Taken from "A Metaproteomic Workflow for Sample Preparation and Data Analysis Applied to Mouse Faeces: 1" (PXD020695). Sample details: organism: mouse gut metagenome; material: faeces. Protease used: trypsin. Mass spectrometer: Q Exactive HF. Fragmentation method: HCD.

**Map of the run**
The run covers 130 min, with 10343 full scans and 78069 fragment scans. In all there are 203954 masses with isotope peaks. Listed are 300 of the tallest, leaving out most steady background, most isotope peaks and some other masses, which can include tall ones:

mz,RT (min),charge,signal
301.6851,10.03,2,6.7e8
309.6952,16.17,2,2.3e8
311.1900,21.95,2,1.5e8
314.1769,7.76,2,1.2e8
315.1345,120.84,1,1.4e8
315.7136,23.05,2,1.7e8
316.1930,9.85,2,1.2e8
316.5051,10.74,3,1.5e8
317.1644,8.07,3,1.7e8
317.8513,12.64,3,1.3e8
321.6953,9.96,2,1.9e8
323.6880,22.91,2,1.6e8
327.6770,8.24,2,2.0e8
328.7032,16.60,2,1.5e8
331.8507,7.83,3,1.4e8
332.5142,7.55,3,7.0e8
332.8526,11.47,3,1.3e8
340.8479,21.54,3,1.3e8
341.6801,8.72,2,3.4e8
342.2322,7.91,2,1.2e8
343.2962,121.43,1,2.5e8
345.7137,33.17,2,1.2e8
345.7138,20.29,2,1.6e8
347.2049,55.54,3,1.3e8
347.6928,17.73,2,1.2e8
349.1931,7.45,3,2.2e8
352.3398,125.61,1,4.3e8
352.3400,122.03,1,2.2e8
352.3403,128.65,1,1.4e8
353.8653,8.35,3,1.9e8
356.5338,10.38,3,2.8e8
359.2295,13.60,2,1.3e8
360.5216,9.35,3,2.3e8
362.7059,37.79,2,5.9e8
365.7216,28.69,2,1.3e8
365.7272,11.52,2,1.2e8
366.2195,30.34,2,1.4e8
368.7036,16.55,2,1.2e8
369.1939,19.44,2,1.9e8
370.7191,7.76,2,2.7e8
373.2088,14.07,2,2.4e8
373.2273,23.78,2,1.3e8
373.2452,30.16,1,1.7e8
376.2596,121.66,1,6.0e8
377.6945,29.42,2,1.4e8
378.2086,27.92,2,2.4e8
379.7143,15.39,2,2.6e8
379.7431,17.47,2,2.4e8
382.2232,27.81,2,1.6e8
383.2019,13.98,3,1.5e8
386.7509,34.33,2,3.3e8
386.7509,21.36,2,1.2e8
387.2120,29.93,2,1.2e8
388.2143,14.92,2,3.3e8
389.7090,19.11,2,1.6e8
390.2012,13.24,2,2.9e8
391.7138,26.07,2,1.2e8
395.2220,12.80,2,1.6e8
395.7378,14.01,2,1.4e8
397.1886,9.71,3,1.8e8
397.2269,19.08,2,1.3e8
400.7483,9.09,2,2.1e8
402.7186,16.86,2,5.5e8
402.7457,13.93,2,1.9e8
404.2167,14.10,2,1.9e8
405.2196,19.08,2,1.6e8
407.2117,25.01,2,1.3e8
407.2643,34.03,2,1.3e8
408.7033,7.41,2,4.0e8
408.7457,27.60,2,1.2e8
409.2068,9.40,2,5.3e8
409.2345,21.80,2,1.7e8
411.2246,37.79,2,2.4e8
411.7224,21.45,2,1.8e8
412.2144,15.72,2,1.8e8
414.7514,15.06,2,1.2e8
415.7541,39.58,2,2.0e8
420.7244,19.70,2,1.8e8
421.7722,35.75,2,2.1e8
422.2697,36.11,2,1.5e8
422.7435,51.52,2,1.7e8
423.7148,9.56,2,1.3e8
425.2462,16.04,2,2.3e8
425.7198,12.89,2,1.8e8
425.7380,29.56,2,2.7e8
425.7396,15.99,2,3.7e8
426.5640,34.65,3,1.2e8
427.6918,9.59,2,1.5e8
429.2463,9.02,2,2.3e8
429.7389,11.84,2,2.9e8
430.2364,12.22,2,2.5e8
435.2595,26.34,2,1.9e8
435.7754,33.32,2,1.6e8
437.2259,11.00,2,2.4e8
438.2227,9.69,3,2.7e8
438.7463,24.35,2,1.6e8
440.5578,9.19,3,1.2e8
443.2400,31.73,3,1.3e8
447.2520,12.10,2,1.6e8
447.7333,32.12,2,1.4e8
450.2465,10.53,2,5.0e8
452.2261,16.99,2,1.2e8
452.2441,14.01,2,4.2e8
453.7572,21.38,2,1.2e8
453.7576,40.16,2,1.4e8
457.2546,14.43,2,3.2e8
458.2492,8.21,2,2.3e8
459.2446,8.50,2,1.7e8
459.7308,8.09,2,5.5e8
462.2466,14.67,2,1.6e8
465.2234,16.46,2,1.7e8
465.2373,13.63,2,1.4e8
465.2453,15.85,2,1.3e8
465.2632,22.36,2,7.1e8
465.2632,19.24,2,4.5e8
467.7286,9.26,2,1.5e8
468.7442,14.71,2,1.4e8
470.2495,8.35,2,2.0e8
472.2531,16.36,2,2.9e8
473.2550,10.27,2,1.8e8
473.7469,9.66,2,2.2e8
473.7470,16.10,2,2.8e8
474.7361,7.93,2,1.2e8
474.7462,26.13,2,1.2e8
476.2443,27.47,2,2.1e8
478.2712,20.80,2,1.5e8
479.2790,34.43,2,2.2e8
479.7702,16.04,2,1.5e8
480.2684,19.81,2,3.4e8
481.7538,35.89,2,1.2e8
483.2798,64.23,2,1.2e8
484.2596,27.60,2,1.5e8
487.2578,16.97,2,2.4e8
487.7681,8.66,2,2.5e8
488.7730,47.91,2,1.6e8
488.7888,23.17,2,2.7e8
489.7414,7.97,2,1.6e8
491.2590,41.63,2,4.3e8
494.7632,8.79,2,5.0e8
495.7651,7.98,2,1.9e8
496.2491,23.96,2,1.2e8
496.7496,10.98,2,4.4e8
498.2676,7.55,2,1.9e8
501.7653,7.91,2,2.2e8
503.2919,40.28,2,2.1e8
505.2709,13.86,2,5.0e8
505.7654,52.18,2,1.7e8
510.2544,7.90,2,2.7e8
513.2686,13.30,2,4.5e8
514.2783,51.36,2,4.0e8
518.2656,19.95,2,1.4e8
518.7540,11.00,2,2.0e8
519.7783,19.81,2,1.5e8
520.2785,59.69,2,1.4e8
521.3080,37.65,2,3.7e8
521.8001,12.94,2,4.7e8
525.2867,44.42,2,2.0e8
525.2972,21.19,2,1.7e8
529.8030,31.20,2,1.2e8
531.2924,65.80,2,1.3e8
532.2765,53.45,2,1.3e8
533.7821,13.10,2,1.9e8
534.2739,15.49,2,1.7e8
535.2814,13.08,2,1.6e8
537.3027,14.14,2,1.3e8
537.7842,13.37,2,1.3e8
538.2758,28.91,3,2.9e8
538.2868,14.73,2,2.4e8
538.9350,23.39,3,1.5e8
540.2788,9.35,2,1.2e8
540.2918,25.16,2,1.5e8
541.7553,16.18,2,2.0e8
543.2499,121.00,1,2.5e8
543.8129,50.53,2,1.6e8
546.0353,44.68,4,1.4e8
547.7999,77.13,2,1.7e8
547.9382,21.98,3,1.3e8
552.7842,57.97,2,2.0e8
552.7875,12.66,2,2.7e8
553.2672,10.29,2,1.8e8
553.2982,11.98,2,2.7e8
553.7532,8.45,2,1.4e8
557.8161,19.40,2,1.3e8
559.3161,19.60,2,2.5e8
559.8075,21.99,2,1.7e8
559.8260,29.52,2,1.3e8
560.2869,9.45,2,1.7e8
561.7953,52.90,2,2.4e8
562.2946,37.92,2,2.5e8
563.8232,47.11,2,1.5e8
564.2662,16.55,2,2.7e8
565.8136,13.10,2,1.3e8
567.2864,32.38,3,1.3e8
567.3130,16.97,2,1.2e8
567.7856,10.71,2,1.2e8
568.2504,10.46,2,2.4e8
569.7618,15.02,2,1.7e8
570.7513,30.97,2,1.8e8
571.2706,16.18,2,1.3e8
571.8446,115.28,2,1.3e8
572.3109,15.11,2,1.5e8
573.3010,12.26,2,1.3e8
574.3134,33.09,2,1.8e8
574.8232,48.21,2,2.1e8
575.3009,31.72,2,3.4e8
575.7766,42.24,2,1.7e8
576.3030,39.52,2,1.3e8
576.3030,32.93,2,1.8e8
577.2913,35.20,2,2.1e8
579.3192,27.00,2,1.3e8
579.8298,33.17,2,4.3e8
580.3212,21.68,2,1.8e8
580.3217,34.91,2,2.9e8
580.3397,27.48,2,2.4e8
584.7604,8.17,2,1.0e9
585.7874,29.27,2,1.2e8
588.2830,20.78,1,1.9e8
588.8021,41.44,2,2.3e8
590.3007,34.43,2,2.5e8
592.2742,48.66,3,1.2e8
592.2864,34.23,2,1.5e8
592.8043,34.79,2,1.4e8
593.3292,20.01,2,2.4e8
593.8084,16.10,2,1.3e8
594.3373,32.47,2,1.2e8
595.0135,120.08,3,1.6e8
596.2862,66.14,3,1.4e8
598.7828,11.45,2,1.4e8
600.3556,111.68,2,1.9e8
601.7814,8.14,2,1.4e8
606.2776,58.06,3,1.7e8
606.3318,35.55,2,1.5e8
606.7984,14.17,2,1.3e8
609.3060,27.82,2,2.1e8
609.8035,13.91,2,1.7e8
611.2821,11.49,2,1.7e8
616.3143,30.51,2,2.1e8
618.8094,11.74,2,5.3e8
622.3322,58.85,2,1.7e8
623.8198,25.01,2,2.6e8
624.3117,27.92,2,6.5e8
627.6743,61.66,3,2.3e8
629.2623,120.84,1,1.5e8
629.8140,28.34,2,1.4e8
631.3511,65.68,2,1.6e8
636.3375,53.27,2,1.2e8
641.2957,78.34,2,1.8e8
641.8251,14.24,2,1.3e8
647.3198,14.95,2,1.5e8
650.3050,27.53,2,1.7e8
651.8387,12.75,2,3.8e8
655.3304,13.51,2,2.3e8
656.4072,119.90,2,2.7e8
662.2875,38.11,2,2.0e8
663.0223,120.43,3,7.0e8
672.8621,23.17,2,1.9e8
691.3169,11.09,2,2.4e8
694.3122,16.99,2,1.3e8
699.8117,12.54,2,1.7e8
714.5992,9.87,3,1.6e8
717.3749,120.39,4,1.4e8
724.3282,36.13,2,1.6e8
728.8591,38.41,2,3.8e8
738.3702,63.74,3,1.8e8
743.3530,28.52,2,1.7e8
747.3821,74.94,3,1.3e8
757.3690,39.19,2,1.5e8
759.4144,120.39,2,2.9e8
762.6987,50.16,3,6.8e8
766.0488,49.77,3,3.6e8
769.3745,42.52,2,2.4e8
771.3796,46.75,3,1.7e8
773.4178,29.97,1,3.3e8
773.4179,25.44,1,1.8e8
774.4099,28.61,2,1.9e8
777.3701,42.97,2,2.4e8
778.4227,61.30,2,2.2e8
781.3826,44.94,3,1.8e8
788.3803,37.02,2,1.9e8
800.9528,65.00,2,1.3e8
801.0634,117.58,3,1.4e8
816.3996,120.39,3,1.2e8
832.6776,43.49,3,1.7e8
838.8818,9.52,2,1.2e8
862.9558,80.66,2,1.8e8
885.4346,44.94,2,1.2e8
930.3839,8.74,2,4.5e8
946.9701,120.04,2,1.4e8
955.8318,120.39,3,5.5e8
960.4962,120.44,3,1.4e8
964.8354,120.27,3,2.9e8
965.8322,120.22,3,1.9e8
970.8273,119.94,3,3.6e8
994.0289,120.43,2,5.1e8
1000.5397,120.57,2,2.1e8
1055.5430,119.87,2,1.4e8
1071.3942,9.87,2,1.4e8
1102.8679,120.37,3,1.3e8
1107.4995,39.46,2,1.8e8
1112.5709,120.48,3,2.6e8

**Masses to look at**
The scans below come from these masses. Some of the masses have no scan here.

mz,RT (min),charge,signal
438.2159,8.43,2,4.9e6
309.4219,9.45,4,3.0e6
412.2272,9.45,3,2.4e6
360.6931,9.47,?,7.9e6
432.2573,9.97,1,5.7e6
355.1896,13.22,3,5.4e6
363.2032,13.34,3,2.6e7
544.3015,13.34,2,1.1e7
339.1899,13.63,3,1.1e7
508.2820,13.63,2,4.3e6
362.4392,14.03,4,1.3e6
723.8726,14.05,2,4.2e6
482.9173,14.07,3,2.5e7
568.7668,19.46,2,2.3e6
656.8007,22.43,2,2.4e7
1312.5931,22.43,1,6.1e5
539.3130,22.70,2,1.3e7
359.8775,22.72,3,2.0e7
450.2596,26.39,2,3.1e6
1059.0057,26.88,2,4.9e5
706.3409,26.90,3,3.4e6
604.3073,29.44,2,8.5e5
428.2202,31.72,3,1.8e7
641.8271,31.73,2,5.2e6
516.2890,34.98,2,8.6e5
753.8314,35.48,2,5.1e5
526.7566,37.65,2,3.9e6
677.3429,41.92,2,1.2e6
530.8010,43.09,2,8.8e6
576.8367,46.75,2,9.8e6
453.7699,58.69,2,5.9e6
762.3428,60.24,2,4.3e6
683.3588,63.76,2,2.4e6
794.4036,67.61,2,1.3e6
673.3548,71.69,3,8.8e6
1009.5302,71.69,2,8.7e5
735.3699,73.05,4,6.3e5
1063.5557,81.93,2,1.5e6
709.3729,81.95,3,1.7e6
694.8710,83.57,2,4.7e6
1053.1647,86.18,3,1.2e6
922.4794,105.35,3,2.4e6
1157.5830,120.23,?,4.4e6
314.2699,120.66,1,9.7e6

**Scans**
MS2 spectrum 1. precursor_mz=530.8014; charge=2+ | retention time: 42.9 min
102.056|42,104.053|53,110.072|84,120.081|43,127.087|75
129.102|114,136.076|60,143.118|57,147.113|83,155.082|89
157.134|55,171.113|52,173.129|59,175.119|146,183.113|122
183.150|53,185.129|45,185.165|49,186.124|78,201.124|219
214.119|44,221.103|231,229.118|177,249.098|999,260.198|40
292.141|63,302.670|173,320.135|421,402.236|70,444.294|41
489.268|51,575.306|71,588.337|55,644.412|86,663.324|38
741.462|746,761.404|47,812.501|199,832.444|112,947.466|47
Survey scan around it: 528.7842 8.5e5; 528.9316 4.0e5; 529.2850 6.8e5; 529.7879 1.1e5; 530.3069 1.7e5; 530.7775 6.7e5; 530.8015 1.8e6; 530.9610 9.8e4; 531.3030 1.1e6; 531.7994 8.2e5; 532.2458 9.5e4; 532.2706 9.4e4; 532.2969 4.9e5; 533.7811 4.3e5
Fragment matches: y1 = 175.119, y4 = 444.294, y6 = 644.412, y7 = 741.462, y8 = 812.501, b2 = 249.098, b3 = 320.135, a2 = 221.103, a3 = 292.141, int(GI-CO) = 143.118, int(GI) = 171.113, int(LS-CO) = 173.129, int(LS-H2O) = 183.113, int(LS) = 201.124, imm. H = 110.072
Possible sequences:
* [Gln->pyro-Glu]-QHAPLSGIVR | 0.98

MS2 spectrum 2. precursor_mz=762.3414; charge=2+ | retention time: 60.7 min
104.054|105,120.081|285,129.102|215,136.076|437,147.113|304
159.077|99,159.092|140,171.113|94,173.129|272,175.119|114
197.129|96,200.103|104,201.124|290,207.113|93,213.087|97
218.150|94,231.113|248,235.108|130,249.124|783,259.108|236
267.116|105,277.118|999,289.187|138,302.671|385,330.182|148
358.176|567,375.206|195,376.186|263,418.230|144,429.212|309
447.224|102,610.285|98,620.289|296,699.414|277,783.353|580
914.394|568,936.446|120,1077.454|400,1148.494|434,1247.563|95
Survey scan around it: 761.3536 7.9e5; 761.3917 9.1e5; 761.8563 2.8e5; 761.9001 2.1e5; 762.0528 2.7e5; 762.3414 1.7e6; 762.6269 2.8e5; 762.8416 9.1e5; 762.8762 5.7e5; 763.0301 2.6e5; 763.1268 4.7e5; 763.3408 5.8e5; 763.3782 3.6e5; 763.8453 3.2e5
Fragment matches: y1 = 147.113, y2 = 218.150, y3 = 289.187, y4 = 418.230, y6 = 620.289, y7 = 783.353, y9 = 1077.454, y10 = 1148.494, y11 = 1247.563, b2 = 277.118, b3 = 376.186, b4 = 447.224, y1-H2O = 129.102, y2-NH3 = 201.124, b2-H2O = 259.108, b3-H2O = 358.176, b4-H2O = 429.212, a2 = 249.124, int(VA) = 171.113, imm. M = 104.054, imm. F = 120.081, imm. Y = 136.076
Possible sequences:
* Q[Deamidated]FVAFM[Oxidation]YSDEAAK | 0.99

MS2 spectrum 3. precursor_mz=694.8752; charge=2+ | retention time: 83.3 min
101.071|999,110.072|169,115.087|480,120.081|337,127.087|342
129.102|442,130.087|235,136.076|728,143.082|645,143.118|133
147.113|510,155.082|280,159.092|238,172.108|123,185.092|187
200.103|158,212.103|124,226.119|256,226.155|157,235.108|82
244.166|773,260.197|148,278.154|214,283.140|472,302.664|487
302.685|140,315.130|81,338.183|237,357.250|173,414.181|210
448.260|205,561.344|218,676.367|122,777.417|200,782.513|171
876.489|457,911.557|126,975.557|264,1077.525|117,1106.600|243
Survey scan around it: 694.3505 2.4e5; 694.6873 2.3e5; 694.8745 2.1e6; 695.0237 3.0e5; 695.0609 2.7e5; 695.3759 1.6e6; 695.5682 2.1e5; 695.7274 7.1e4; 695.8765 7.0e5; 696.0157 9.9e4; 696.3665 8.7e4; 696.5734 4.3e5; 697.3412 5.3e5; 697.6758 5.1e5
Fragment matches: y1 = 147.113, y2 = 278.154, y4 = 448.260, y5 = 561.344, y6 = 676.367, y7 = 777.417, y8 = 876.489, y9 = 975.557, y10 = 1106.600, b2 = 155.082, b3 = 283.140, b4 = 414.181, y1-H2O = 129.102, y1-NH3 = 130.087, a2 = 127.087, imm. Q = 101.071
Possible sequences:
* GPQMVVTDLGIMK | 0.90

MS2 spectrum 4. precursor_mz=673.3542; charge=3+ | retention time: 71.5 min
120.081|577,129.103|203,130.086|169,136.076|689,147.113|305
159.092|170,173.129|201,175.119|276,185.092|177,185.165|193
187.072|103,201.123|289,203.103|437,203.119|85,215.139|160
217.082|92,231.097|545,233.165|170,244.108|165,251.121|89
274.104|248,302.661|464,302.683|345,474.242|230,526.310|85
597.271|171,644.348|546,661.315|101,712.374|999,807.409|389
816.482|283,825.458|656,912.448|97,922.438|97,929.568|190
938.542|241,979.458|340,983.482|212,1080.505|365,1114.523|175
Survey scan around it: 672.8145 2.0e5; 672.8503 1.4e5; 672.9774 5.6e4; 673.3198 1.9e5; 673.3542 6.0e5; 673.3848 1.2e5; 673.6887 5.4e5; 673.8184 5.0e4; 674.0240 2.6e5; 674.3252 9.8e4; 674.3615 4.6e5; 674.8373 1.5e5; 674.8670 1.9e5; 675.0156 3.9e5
Fragment matches: y1 = 175.119, y4 = 474.242, y6 = 644.348, y7 = 807.409, y8 = 922.438, y9 = 979.458, y10 = 1080.505, b5 = 526.310, b7 = 712.374, b8 = 825.458, b9 = 938.542, int(AD) = 187.072, int(LT) = 215.139, int(TGD) = 274.104, imm. Y = 136.076
Possible sequences:
* RAQAVADILTGDYGINANR | 0.99

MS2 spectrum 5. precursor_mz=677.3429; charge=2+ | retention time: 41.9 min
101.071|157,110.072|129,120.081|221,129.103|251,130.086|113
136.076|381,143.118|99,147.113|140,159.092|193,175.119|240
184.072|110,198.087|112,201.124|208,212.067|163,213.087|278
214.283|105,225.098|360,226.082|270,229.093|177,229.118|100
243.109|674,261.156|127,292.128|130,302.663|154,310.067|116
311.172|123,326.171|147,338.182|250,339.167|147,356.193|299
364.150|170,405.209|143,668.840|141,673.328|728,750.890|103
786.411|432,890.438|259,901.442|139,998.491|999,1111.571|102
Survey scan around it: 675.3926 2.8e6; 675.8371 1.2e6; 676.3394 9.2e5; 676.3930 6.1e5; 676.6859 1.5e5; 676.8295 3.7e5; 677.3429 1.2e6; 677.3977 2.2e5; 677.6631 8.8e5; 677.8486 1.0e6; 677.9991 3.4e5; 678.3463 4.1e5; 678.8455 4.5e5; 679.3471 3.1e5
Fragment matches: y1 = 175.119, y7 = 673.328, y8 = 786.411, y9 = 901.442, y10 = 998.491, y11 = 1111.571, b2 = 243.109, b3 = 356.193, b2-H2O = 225.098, b2-NH3 = 226.082, b3-H2O = 338.182, b3-NH3 = 339.167, a1 = 101.071, int(DL-CO) = 201.124, int(PD) = 213.087, int(DL) = 229.118, int(LPD) = 326.171
Possible sequences:
* QNLPDLPAASGDR | 0.99

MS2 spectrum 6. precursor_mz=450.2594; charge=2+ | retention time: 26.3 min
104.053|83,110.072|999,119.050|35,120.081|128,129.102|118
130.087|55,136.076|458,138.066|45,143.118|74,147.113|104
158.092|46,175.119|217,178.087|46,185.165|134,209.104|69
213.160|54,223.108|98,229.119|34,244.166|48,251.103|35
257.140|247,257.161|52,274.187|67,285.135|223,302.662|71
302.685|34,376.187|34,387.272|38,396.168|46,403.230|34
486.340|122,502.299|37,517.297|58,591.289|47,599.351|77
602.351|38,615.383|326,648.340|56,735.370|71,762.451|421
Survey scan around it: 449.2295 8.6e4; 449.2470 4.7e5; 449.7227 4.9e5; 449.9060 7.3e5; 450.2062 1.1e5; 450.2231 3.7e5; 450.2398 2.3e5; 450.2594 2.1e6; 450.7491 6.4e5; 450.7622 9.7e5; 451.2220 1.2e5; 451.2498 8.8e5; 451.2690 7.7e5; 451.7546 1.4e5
Fragment matches: y1 = 175.119, y2 = 274.187, y3 = 387.272, y4 = 486.340, y5 = 615.383, y6 = 762.451, b2 = 285.135, y1-NH3 = 158.092, y2-NH3 = 257.161, b3-H2O = 396.168, a2 = 257.140, int(VI-CO) = 185.165, int(VI) = 213.160, int(EV) = 229.119, int(FEV) = 376.187, imm. H = 110.072, imm. F = 120.081
Possible sequences:
* HFEVIVR | 0.99

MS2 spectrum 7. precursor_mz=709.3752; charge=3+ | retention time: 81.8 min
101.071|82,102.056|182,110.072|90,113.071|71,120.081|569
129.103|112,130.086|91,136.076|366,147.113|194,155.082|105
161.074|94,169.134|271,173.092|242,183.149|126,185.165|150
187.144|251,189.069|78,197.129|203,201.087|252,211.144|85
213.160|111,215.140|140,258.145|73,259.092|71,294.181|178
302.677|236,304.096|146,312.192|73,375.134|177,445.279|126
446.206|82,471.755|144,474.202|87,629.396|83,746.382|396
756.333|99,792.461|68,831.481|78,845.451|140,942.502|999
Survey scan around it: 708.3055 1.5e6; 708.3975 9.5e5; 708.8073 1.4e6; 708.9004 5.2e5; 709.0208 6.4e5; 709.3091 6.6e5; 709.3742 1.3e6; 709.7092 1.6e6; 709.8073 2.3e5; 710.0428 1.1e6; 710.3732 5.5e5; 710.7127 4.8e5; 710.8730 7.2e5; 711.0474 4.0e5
Fragment matches: y7 = 746.382, y8 = 845.451, y9 = 942.502, y9²⁺ = 471.755, b2 = 189.069, b3 = 304.096, b4 = 375.134, a2 = 161.074, imm. E = 102.056
Possible sequences:
* GMDAIATGAPISVPVGENTLGR | 0.90

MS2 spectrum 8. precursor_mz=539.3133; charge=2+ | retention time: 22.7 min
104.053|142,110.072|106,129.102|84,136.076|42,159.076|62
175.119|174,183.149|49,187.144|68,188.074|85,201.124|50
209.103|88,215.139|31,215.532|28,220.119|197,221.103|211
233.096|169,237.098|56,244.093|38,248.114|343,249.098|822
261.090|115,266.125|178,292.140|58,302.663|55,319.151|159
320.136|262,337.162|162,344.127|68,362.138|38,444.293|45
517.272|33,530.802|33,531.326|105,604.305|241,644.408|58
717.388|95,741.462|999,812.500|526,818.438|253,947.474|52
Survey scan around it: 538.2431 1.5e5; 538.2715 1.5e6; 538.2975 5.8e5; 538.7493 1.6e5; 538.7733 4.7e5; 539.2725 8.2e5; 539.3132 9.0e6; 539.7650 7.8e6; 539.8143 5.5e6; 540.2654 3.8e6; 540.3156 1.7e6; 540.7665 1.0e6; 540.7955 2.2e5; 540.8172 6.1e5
Compared with scan 1, the neutral mass is about 17.02 Da heavier. The peaks in common include that scan's y1, y4, y6, y7 and y8. Shifted by that mass: that scan's b2 to 266.125, b3 to 337.162.
Fragment matches: y1 = 175.119, y4 = 444.293, y5 = 531.326, y6 = 644.408, y7 = 741.462, y8 = 812.500, b2 = 266.125, b3 = 337.162, b2-H2O = 248.114, b2-NH3 = 249.098, b3-H2O = 319.151, b3-NH3 = 320.136, precursor-NH3²⁺ = 530.802, int(LS) = 201.124, int(HA) = 209.103, imm. H = 110.072
Possible sequences:
* QHAPLSGIVR | 0.99

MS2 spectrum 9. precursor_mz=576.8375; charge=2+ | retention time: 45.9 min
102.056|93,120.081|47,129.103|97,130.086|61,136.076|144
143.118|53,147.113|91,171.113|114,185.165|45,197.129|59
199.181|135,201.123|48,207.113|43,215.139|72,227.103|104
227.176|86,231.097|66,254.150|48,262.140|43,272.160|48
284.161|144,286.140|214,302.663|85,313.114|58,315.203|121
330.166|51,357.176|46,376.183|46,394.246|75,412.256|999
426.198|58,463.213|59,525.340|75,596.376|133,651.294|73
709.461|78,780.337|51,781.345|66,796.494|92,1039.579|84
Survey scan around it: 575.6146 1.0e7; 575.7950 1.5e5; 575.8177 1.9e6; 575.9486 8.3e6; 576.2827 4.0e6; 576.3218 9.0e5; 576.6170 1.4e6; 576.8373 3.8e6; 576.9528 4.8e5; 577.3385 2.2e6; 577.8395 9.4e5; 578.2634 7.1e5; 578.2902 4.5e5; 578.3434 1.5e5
Fragment matches: none made
Possible sequences: not identified

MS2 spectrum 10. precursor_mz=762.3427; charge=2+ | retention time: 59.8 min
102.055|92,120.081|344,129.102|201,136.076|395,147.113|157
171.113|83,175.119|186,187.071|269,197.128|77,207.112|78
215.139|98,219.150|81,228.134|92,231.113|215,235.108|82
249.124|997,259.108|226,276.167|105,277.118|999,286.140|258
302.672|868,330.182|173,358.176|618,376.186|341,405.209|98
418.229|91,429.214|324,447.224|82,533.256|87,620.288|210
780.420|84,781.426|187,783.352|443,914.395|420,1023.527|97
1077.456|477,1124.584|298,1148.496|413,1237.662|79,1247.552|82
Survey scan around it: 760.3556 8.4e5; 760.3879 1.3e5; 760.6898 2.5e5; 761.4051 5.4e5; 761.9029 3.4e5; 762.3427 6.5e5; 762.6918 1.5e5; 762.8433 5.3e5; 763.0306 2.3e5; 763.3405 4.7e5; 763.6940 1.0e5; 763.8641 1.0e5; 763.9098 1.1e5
The same precursor as scan 2. Shared peaks include scan 2's b4, y1, y4, y6, y7, y9, y10 and y11.
Fragment matches: y1 = 147.113, y4 = 418.229, y5 = 533.256, y6 = 620.288, y7 = 783.352, y9 = 1077.456, y10 = 1148.496, y11 = 1247.552, b2 = 277.118, b3 = 376.186, b4 = 447.224, y1-H2O = 129.102, b2-H2O = 259.108, b3-H2O = 358.176, b4-H2O = 429.214, a1 = 102.055, a2 = 249.124, int(VA) = 171.113, imm. F = 120.081, imm. Y = 136.076
Possible sequences:
* Q[Deamidated]FVAFM[Oxidation]YSDEAAK | 0.99

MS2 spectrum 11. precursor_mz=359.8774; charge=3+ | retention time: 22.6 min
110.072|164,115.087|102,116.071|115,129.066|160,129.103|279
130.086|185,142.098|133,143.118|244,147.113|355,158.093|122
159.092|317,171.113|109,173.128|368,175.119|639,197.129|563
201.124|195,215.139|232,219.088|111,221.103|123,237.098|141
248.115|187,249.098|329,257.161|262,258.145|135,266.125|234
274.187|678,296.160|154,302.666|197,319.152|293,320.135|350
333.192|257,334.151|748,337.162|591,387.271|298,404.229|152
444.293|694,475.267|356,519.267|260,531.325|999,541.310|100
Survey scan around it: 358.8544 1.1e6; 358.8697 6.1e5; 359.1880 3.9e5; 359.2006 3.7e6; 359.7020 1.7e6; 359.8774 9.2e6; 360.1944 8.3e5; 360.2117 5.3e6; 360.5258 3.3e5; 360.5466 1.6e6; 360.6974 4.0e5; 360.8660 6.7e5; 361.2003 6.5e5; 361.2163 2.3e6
The same neutral mass as scan 8, at another charge and at about the same time. Recurring here: scan 8's b2, b3, y1, y4 and y5.
Fragment matches: y1 = 175.119, y2 = 274.187, y3 = 387.271, y4 = 444.293, y5 = 531.325, b2 = 266.125, b3 = 337.162, y1-NH3 = 158.093, y2-NH3 = 257.161, b2-H2O = 248.115, b2-NH3 = 249.098, b3-H2O = 319.152, b3-NH3 = 320.135, int(GI-CO) = 143.118, int(GI) = 171.113, int(LS-CO) = 173.128, int(LS) = 201.124, int(LSG) = 258.145, imm. H = 110.072
Possible sequences:
* QHAPLSGIVR | 0.99

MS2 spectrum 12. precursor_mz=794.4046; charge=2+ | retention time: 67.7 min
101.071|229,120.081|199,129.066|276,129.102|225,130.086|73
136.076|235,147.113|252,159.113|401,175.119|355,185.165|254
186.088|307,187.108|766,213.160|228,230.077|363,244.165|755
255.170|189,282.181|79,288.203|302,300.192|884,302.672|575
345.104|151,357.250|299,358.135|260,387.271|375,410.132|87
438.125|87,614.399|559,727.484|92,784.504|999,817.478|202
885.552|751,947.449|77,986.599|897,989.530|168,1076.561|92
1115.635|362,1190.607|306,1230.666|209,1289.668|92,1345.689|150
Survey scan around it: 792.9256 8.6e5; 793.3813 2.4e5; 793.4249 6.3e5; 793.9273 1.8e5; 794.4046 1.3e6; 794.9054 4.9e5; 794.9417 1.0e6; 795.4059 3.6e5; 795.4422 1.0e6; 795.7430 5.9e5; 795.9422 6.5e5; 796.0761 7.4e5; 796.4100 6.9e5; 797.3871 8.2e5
Fragment matches: y1 = 175.119, y2 = 288.203, y3 = 387.271, y5 = 614.399, y6 = 727.484, y7 = 784.504, y8 = 885.552, y9 = 986.599, y10 = 1115.635, y11 = 1230.666, y12 = 1345.689, b2 = 129.066, b4 = 358.135, a2 = 101.071, int(IV-CO) = 185.165, int(AN) = 186.088, int(IV) = 213.160, int(ND) = 230.077, int(NDD) = 345.104
Possible sequences:
* GANDDETTGINIVLR | 0.99

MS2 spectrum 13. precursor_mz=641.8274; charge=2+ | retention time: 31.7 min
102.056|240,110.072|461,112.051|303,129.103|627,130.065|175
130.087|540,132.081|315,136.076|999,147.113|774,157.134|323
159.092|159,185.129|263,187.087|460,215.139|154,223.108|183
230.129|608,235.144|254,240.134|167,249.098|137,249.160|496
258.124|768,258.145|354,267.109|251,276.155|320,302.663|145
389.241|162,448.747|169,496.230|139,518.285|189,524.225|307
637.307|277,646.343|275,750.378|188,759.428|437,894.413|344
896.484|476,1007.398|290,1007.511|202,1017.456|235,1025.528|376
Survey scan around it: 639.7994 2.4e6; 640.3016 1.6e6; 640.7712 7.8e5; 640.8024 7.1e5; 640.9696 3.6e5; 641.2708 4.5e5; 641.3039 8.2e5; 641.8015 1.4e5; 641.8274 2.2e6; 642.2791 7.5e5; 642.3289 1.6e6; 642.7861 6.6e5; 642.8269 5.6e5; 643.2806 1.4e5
Fragment matches: y1 = 147.113, y2 = 276.155, y3 = 389.241, y4 = 518.285, y5 = 646.343, y6 = 759.428, y7 = 896.484, y7²⁺ = 448.747, y8 = 1025.528, b2 = 258.124, b4 = 524.225, b5 = 637.307, b7 = 894.413, y1-H2O = 129.103, y1-NH3 = 130.087, y2-H2O = 258.145, a2 = 230.129, a4 = 496.230, int(EH-H2O) = 249.098, int(EH) = 267.109, imm. E = 102.056, imm. H = 110.072, imm. W = 159.092
Possible sequences:
* AWEHIQEIEK | 0.99

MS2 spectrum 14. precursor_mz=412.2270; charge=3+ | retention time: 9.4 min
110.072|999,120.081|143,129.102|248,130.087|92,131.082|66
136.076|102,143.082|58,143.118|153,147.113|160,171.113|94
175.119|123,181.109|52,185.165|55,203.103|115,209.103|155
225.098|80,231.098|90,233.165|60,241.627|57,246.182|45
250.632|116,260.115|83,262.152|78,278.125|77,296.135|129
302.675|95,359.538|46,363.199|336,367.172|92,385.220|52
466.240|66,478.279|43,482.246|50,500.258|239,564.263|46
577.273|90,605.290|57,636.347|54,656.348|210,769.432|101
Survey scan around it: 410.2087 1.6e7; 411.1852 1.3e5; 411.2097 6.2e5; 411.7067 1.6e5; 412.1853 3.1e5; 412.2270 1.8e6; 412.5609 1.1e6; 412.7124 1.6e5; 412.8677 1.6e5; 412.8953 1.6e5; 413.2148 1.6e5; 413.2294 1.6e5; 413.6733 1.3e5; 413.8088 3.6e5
Fragment matches: y1 = 175.119, y2 = 262.152, y3 = 363.199, y4 = 500.258, y4²⁺ = 250.632, y6 = 656.348, y7 = 769.432, y7²⁺ = 385.220, y10³⁺ = 359.538, b3 = 296.135, b4 = 367.172, b5 = 466.240, b7 = 636.347, y4-H2O = 482.246, y4-H2O²⁺ = 241.627, b3-H2O = 278.125, a2 = 131.082, int(AV-CO) = 143.118, int(AV) = 171.113, int(HA-CO) = 181.109, int(HA) = 209.103, int(SH) = 225.098, imm. H = 110.072
Possible sequences:
* ASHAVIGVHTSR | 0.99

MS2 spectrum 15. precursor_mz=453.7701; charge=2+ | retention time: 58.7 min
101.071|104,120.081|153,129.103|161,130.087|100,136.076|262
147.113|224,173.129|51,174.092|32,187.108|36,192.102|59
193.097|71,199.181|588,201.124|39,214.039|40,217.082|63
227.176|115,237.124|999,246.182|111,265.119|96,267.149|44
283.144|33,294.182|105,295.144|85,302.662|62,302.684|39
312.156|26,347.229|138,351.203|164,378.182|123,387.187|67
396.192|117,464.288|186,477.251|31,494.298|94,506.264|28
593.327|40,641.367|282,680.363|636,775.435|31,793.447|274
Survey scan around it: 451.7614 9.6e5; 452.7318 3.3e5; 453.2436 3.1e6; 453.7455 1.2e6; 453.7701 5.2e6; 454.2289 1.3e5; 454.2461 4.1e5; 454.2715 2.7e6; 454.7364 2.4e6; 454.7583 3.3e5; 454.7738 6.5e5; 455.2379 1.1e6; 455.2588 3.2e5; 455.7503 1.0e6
Fragment matches: y1 = 147.113, y2 = 294.182, y3 = 351.203, y4 = 464.288, y5 = 593.327, y6 = 680.363, y7 = 793.447, b2 = 227.176, y1-H2O = 129.103, y1-NH3 = 130.087, y7-H2O = 775.435, a2 = 199.181, int(LS-CO) = 173.129, int(LS) = 201.124, int(SE) = 217.082, int(SELG) = 387.187, imm. F = 120.081
Possible sequences:
* ILSELGFK | 0.99

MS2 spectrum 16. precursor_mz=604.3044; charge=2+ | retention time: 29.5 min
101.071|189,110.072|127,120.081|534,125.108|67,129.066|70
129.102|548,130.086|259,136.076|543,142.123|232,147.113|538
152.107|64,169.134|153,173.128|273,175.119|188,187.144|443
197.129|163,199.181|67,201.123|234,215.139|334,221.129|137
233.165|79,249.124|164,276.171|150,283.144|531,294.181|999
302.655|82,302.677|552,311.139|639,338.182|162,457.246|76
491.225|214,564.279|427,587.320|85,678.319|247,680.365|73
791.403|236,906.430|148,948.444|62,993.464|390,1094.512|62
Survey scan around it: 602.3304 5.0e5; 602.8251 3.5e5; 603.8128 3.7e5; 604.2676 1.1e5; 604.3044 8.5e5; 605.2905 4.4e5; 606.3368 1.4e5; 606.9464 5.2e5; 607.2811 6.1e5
Fragment matches: y1 = 175.119, y2 = 338.182, y4 = 564.279, y5 = 678.319, y6 = 791.403, y7 = 906.430, y8 = 993.464, y9 = 1094.512, b2 = 215.139, b2-H2O = 197.129, a2 = 187.144, imm. Y = 136.076
Possible sequences:
* LTSDLNPEYR | 0.99

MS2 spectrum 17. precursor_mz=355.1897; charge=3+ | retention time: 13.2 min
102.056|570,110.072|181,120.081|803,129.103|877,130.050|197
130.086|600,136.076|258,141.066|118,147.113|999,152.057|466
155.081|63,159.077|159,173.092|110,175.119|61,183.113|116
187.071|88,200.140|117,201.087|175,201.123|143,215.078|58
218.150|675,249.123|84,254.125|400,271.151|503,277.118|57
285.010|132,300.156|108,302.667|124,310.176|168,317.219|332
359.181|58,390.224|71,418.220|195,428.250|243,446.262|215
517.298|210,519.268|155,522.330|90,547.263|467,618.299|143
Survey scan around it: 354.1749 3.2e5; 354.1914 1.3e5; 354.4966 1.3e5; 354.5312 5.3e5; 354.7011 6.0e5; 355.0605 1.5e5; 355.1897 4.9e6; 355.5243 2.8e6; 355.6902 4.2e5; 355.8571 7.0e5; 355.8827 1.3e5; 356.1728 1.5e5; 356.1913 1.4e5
Fragment matches: y1 = 147.113, y2 = 218.150, y3 = 317.219, y4 = 446.262, y5 = 517.298, b2 = 271.151, b3 = 418.220, b4 = 547.263, b5 = 618.299, y1-H2O = 129.103, y1-NH3 = 130.086, y2-H2O = 200.140, y2-NH3 = 201.123, y4-H2O = 428.250, b2-NH3 = 254.125, a3 = 390.224, a4 = 519.268, int(EA-CO) = 173.092, int(EA) = 201.087, int(FE-CO) = 249.123, int(FE) = 277.118, int(AEV) = 300.156, imm. E = 102.056, imm. F = 120.081
Possible sequences:
* NRFEAEVAK | 0.99

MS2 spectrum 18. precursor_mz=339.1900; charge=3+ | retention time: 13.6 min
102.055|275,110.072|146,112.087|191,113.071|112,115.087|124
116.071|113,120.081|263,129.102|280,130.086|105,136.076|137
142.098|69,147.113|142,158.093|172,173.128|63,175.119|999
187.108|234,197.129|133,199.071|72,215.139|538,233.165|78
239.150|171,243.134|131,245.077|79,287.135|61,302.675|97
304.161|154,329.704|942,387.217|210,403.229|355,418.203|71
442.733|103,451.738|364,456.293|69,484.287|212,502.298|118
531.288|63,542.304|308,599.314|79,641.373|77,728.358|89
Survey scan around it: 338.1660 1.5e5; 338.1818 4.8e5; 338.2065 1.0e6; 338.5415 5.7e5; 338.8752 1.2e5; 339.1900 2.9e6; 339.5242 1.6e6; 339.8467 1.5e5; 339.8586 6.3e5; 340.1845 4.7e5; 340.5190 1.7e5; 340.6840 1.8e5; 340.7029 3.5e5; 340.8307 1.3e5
Fragment matches: y1 = 175.119, y2 = 304.161, y3 = 403.229, y5²⁺ = 329.704, y6²⁺ = 387.217, y7²⁺ = 451.738, b2 = 243.134, y1-NH3 = 158.093, y2-NH3 = 287.135, y4-NH3 = 542.304, y5-NH3 = 641.373, y7-H2O²⁺ = 442.733, a2 = 215.139, int(ED) = 245.077, int(VRVE) = 484.287, imm. E = 102.055, imm. R-NH3 = 112.087
Possible sequences:
* LEDVRVER | 0.99

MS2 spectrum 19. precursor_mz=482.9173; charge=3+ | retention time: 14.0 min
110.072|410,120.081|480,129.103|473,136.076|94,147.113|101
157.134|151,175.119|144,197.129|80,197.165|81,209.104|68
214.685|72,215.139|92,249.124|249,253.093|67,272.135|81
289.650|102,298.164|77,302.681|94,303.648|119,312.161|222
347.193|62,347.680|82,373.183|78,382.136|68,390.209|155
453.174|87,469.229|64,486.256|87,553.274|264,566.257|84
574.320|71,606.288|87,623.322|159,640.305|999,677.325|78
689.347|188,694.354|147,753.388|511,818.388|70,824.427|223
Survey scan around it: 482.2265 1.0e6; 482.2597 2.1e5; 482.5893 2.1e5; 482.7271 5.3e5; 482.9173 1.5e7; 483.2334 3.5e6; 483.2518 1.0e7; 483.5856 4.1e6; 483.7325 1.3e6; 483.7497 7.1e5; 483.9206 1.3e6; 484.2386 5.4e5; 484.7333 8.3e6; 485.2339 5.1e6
Fragment matches: y1 = 175.119, y3 = 390.209, y4 = 553.274, y5 = 640.305, y6 = 753.388, y7 = 824.427, b4 = 486.256, b5 = 623.322, b5²⁺ = 312.161, b6 = 694.354, b6²⁺ = 347.680, y2-NH3 = 272.135, y3-NH3 = 373.183, b4-NH3 = 469.229, b5-NH3 = 606.288, b5-NH3²⁺ = 303.648, b6-NH3 = 677.325, int(HA) = 209.104, int(DH) = 253.093, int(EDH) = 382.136, int(EDHA) = 453.174, imm. H = 110.072, imm. Y = 136.076
Possible sequences:
* KIEDHAISYTNR | 0.99

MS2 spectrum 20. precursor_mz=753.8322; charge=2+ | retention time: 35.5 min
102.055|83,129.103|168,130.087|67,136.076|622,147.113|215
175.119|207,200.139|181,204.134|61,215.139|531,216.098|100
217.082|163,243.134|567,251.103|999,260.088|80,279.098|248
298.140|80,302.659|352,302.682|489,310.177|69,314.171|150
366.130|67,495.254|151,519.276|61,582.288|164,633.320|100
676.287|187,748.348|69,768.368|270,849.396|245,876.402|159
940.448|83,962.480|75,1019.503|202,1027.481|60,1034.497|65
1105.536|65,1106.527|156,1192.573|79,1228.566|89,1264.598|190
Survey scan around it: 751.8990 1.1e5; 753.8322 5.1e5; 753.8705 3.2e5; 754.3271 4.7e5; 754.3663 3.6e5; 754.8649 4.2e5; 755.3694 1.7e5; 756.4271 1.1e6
Fragment matches: y1 = 147.113, y2 = 310.177, y4 = 495.254, y5 = 582.288, y6 = 768.368, y8 = 940.448, y9 = 1027.481, y12 = 1228.566, b2 = 279.098, b3 = 366.130, y1-H2O = 129.103, y1-NH3 = 130.087, a2 = 251.103, imm. Y = 136.076
Possible sequences:
* DYSGGSTAWSGQYK | 0.99

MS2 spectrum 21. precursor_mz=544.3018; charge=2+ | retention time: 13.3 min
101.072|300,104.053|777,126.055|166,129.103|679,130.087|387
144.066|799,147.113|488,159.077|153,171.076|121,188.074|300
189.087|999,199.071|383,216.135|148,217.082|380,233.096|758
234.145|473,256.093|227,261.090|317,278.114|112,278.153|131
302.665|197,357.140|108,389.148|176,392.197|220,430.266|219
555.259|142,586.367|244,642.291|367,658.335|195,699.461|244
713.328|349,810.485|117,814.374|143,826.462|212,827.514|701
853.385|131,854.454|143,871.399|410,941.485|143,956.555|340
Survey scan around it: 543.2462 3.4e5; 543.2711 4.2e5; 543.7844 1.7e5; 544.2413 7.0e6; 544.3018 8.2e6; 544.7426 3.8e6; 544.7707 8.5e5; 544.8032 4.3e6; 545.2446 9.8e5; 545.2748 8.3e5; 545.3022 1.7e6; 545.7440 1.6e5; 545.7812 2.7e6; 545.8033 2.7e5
Fragment matches: y1 = 147.113, y2 = 234.145, y4 = 430.266, y5 = 586.367, y7 = 827.514, y8 = 956.555, b2 = 261.090, b3 = 389.148, b5 = 658.335, b7 = 854.454, b8 = 941.485, y1-H2O = 129.103, y1-NH3 = 130.087, y2-H2O = 216.135, y7-NH3 = 810.485, a2 = 233.096, a7 = 826.462, imm. Q = 101.072, imm. M = 104.053
Possible sequences:
* MEQLRPVSK | 0.99

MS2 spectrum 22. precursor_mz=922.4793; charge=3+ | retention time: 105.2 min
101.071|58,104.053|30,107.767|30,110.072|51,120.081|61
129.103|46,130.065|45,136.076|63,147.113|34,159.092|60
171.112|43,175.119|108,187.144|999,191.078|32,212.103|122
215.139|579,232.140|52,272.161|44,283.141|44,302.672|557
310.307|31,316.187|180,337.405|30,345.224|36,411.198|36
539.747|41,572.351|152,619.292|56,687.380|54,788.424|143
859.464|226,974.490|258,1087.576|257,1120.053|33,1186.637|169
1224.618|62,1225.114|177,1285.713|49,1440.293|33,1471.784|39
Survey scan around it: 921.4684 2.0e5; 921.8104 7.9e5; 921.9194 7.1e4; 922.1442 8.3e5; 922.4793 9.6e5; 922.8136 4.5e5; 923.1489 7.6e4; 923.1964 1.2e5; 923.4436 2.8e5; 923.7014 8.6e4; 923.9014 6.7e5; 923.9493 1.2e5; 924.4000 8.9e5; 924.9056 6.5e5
Fragment matches: y1 = 175.119, y2 = 232.140, y3 = 345.224, y5 = 572.351, y6 = 687.380, y7 = 788.424, y8 = 859.464, y9 = 974.490, y10 = 1087.576, y11 = 1186.637, y12 = 1285.713, y13 = 1471.784, y22²⁺ = 1224.618, b2 = 215.139, b3 = 316.187, a2 = 187.144, int(LG) = 171.112, int(PN) = 212.103, int(PNA) = 283.141, int(PNAQ) = 411.198, imm. Q = 101.071, imm. H = 110.072, imm. W = 159.092, y22²⁺ M+1 = 1225.114
Possible sequences:
* TITPNAQSVEHNWVVIDATDQVLGR selected as M+2 | 0.90

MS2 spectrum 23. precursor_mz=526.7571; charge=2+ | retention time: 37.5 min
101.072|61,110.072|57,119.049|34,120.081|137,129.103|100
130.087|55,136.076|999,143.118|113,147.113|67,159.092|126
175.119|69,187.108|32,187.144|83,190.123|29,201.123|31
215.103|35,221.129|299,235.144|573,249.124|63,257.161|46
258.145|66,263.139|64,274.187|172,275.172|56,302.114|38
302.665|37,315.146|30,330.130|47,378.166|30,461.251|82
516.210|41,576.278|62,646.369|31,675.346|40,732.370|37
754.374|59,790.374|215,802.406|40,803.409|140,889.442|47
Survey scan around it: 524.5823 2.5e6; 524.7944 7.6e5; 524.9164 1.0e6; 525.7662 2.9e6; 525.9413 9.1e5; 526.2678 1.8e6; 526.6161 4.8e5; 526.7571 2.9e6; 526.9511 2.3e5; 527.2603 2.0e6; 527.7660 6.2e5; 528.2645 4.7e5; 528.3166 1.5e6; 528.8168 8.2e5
Fragment matches: y1 = 147.113, y2 = 275.172, y3 = 461.251, y4 = 576.278, y5 = 675.346, y6 = 790.374, y7 = 889.442, b2 = 263.139, b3 = 378.166, y1-H2O = 129.103, y1-NH3 = 130.087, y2-H2O = 257.161, y2-NH3 = 258.145, a2 = 235.144, int(VD-CO) = 187.108, int(VD) = 215.103, int(DW) = 302.114, int(WQ) = 315.146, int(DVD) = 330.130, int(DVDW) = 516.210, imm. Q = 101.072, imm. Y = 136.076, imm. W = 159.092
Possible sequences:
* YVDVDWQK | 0.99

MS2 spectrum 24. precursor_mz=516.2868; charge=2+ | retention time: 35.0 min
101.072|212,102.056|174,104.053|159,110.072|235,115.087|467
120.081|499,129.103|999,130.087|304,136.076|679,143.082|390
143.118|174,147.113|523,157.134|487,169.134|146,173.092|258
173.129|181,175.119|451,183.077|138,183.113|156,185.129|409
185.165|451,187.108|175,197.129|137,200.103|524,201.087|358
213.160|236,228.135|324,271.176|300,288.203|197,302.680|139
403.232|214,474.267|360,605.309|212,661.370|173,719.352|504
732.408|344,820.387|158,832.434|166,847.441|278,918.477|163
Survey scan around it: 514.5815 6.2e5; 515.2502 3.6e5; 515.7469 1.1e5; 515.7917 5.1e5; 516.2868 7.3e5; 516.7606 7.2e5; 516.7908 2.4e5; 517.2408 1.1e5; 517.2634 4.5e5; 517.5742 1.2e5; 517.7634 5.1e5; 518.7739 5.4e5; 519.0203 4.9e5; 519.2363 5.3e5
Fragment matches: y1 = 147.113, y6 = 661.370, y7 = 732.408, b2 = 143.082, b3 = 200.103, y1-H2O = 129.103, y1-NH3 = 130.087, a2 = 115.087, int(AGV) = 228.135, imm. Q = 101.072, imm. M = 104.053
Possible sequences:
* AAGVAAQLMAK selected as M+1 | 0.90

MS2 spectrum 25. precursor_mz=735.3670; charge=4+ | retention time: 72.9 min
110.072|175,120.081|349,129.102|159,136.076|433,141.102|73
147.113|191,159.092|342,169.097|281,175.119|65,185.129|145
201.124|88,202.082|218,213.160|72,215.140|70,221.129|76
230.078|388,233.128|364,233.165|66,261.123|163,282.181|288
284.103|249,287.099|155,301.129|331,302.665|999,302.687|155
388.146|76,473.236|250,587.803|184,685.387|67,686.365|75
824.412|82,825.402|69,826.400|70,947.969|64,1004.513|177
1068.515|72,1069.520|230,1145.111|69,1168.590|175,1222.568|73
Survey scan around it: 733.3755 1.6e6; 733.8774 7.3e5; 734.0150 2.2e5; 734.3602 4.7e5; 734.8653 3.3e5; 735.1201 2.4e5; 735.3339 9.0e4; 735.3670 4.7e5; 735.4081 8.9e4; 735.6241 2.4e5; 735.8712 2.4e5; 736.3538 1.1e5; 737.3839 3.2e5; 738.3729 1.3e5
Fragment matches: y1 = 147.113, y6 = 686.365, y17²⁺ = 947.969, y18²⁺ = 1004.513, y21²⁺ = 1145.111, b2 = 230.078, b3 = 287.099, b4 = 388.146, y1-H2O = 129.102, b16-NH3²⁺ = 825.402, a2 = 202.082, int(PAI) = 282.181, imm. H = 110.072, imm. F = 120.081, imm. Y = 136.076
Possible sequences:
* NDGTPYPAILVTTADHDDRVVPAHSFK selected as M+2 | 0.90

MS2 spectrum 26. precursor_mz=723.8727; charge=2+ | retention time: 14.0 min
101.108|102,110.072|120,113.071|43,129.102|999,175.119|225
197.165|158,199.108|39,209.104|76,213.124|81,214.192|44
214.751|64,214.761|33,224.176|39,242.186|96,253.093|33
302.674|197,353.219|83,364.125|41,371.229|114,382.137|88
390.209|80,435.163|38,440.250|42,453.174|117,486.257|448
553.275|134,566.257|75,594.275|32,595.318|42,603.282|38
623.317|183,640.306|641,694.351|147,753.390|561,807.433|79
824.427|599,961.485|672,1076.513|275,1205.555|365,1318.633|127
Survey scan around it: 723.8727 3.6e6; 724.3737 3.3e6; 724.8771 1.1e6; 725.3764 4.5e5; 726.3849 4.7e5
Same neutral mass as scan 19, in a different charge state and at about the same time. Recurring here: scan 19's b5, b6, y1, y3, y4, y5, y6 and y7.
Fragment matches: y1 = 175.119, y3 = 390.209, y4 = 553.275, y5 = 640.306, y6 = 753.390, y7 = 824.427, y8 = 961.485, y9 = 1076.513, y10 = 1205.555, y10²⁺ = 603.282, y11 = 1318.633, b2 = 242.186, b3 = 371.229, b4 = 486.257, b5 = 623.317, b6 = 694.351, b7 = 807.433, y10-H2O²⁺ = 594.275, b2-H2O = 224.176, b3-H2O = 353.219, a1 = 101.108, a2 = 214.192, a5 = 595.318, int(HA) = 209.104, int(DH) = 253.093, int(EDH-H2O) = 364.125, int(EDH) = 382.137, int(EDHA) = 453.174, imm. H = 110.072
Possible sequences:
* KIEDHAISYTNR | 0.99

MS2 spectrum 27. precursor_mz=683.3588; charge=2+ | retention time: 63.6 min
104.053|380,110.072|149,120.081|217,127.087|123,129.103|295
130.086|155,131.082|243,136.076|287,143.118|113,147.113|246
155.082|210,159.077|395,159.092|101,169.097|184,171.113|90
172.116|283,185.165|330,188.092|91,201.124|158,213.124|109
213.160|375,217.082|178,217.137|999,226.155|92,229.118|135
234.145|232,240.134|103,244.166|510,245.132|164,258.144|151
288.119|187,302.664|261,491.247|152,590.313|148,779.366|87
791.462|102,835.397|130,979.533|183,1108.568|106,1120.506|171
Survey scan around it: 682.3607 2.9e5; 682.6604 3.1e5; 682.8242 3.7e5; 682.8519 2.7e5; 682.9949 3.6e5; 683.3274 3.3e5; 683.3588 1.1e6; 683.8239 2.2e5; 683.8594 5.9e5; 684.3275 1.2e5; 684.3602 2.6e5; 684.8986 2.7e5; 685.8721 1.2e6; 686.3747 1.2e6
Fragment matches: y1 = 147.113, y7 = 779.366, b2 = 213.160, y1-H2O = 129.103, y1-NH3 = 130.086, a2 = 185.165, imm. M = 104.053, imm. F = 120.081
Possible sequences:
* VLMLEADNQFGK selected as M+1 | 0.50
* VGTVGYM[Oxidation]APEVVK | 0.05
* anything else | 0.45

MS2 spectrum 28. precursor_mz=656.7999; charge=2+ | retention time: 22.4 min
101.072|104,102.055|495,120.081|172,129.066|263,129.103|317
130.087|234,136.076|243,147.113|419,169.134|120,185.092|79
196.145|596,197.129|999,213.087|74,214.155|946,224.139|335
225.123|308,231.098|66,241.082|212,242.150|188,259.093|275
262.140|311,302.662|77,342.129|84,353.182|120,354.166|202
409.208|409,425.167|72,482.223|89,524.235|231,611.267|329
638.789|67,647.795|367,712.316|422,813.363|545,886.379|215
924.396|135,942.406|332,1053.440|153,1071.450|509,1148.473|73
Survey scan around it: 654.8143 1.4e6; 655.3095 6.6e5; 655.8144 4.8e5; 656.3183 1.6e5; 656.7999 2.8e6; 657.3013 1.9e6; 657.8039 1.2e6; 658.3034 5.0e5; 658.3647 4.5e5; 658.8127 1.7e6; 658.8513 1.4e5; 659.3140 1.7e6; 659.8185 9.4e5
Fragment matches: y1 = 147.113, y2 = 262.140, y3 = 409.208, y4 = 524.235, y5 = 611.267, y6 = 712.316, y7 = 813.363, y8 = 942.406, y9 = 1071.450, b2 = 242.150, y1-H2O = 129.103, y1-NH3 = 130.087, y8-H2O = 924.396, y9-H2O = 1053.440, b2-H2O = 224.139, b2-NH3 = 225.123, b3-H2O = 353.182, b3-NH3 = 354.166, b4-H2O = 482.223, b8-H2O = 886.379, b10-H2O = 1148.473, a1 = 101.072, a2 = 214.155, precursor-H2O²⁺ = 647.795, int(ET-H2O) = 213.087, int(ET) = 231.098, int(EE-H2O) = 241.082, int(EE) = 259.093, imm. E = 102.055, imm. F = 120.081
Possible sequences:
* QIEETTSDFDK | 0.99

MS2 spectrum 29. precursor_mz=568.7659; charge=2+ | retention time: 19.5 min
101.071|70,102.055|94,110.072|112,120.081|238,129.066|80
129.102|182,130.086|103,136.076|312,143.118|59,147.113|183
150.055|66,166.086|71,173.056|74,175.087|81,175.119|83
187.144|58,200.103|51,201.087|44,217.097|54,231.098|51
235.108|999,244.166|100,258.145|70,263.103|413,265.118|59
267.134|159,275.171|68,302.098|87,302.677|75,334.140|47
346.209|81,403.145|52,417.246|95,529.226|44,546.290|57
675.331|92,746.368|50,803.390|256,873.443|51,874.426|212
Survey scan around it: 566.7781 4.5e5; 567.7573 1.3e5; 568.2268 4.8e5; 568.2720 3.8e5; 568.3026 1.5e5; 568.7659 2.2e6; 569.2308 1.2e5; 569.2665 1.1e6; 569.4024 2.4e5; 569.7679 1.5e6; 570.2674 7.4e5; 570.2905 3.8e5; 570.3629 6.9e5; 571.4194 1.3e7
Fragment matches: y1 = 147.113, y2 = 275.171, y3 = 346.209, y4 = 417.246, y5 = 546.290, y6 = 675.331, y7 = 746.368, y8 = 803.390, y9 = 874.426, b2 = 263.103, b3 = 334.140, y1-H2O = 129.102, y1-NH3 = 130.086, y2-NH3 = 258.145, a2 = 235.108, int(AG) = 129.066, int(AQ) = 200.103, int(AE) = 201.087, imm. Q = 101.071, imm. E = 102.055, imm. F = 120.081
Possible sequences:
* DFAGAEEAAQK | 0.99

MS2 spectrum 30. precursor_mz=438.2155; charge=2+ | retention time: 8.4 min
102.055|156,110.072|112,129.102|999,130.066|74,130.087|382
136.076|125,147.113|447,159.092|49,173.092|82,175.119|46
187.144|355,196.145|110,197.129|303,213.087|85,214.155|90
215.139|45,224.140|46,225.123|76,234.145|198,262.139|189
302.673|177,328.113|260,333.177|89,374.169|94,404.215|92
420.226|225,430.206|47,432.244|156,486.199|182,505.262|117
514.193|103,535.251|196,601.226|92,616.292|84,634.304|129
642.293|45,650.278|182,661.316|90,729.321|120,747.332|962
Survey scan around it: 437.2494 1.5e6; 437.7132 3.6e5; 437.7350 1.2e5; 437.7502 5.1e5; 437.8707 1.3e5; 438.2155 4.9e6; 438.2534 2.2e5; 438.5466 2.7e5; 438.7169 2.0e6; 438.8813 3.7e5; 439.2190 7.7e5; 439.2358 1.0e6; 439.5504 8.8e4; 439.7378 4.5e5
Fragment matches: y1 = 147.113, y2 = 234.145, y3 = 420.226, y4 = 535.251, y5 = 650.278, y6 = 747.332, y6²⁺ = 374.169, b5 = 642.293, b6 = 729.321, y1-H2O = 129.102, y1-NH3 = 130.087, int(PDD) = 328.113, int(PDDW) = 514.193, int(PDDWS) = 601.226, imm. W = 159.092
Possible sequences:
* KPDDWSK | 0.90

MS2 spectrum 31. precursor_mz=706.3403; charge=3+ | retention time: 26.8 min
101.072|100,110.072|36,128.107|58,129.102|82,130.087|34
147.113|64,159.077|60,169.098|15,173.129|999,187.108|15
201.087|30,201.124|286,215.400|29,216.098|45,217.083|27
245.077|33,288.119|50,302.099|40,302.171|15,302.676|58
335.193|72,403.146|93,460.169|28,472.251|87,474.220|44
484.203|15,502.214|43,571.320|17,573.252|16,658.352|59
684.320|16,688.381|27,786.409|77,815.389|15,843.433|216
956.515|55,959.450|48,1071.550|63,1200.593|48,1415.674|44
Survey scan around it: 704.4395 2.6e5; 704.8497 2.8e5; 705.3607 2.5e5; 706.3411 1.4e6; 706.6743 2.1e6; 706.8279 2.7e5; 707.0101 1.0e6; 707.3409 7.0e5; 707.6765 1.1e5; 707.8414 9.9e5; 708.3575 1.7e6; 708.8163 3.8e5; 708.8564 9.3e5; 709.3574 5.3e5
Fragment matches: y1 = 147.113, y3 = 335.193, y4 = 472.251, y5 = 571.320, y6 = 658.352, y8 = 786.409, y9 = 843.433, y10 = 956.515, y11 = 1071.550, y12 = 1200.593, y14 = 1415.674, y16²⁺ = 815.389, b2 = 201.124, b3 = 302.171, y1-H2O = 129.102, y1-NH3 = 130.087, b7-H2O = 684.320, a2 = 173.129, int(TG) = 159.077, int(VS-H2O) = 169.098, int(VS) = 187.108, int(SQ) = 216.098, int(ED-CO) = 217.083, int(ED) = 245.077, int(TGE) = 288.119, int(GED) = 302.099, int(TGED) = 403.146, int(SQEN[Deamidated]) = 460.169, imm. Q = 101.072, imm. H = 110.072
Possible sequences:
* TVTGEDVSQEN[Deamidated]LGGASVHSTK | 0.98

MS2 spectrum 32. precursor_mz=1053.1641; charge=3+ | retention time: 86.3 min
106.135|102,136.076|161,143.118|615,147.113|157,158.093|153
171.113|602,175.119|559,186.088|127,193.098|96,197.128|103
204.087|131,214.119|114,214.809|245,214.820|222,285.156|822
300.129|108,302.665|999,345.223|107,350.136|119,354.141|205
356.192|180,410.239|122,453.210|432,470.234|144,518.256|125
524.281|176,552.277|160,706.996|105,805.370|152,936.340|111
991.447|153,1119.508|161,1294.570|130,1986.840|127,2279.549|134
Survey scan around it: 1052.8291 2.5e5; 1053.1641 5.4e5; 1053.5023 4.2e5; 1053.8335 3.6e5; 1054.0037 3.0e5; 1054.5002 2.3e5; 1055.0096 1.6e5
Fragment matches: y1 = 175.119, y4 = 518.256, y7 = 805.370, y8 = 991.447, y9 = 1119.508, b2 = 171.113, b3 = 285.156, b4 = 356.192, b6 = 470.234, y1-NH3 = 158.093, b6-NH3 = 453.210, b7-NH3 = 552.277, a2 = 143.118, int(NA) = 186.088, int(VN) = 214.119, int(NAGG) = 300.129
Possible sequences:
* AVNAGGVATSGLEMSQNAEHLQWSAEEVDR selected as M+1 | 0.90

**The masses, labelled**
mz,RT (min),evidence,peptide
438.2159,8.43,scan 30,KPDDWSK
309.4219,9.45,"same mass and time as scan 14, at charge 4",ASHAVIGVHTSR
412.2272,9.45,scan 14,ASHAVIGVHTSR
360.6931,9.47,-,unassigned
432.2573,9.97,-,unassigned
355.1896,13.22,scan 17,NRFEAEVAK
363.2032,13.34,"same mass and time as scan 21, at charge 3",MEQLRPVSK
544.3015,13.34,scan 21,MEQLRPVSK
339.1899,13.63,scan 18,LEDVRVER
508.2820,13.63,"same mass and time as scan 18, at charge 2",LEDVRVER
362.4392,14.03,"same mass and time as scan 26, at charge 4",KIEDHAISYTNR
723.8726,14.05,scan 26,KIEDHAISYTNR
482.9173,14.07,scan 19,KIEDHAISYTNR
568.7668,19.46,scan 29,DFAGAEEAAQK
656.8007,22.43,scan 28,QIEETTSDFDK
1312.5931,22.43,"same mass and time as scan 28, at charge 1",QIEETTSDFDK
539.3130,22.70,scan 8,QHAPLSGIVR
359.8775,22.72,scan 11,QHAPLSGIVR
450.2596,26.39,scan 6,HFEVIVR
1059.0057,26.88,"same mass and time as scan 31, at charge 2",TVTGEDVSQEN[Deamidated]LGGASVHSTK
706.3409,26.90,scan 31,TVTGEDVSQEN[Deamidated]LGGASVHSTK
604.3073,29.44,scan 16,LTSDLNPEYR
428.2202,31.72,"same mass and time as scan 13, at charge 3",AWEHIQEIEK
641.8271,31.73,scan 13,AWEHIQEIEK
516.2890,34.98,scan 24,AAGVAAQLMAK selected as M+1
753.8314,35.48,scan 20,DYSGGSTAWSGQYK
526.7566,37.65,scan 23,YVDVDWQK
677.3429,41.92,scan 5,QNLPDLPAASGDR
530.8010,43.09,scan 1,[Gln->pyro-Glu]-QHAPLSGIVR
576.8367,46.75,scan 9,unassigned
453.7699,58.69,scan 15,ILSELGFK
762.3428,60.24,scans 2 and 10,Q[Deamidated]FVAFM[Oxidation]YSDEAAK
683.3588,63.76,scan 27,VLMLEADNQFGK selected as M+1 (uncertain)
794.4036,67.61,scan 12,GANDDETTGINIVLR
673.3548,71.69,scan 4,RAQAVADILTGDYGINANR
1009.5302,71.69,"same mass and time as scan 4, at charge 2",RAQAVADILTGDYGINANR
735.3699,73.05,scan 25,NDGTPYPAILVTTADHDDRVVPAHSFK selected as M+2
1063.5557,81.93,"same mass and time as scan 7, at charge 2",GMDAIATGAPISVPVGENTLGR
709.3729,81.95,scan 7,GMDAIATGAPISVPVGENTLGR
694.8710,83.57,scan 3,GPQMVVTDLGIMK
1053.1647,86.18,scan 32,AVNAGGVATSGLEMSQNAEHLQWSAEEVDR selected as M+1
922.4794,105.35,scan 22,TITPNAQSVEHNWVVIDATDQVLGR selected as M+2
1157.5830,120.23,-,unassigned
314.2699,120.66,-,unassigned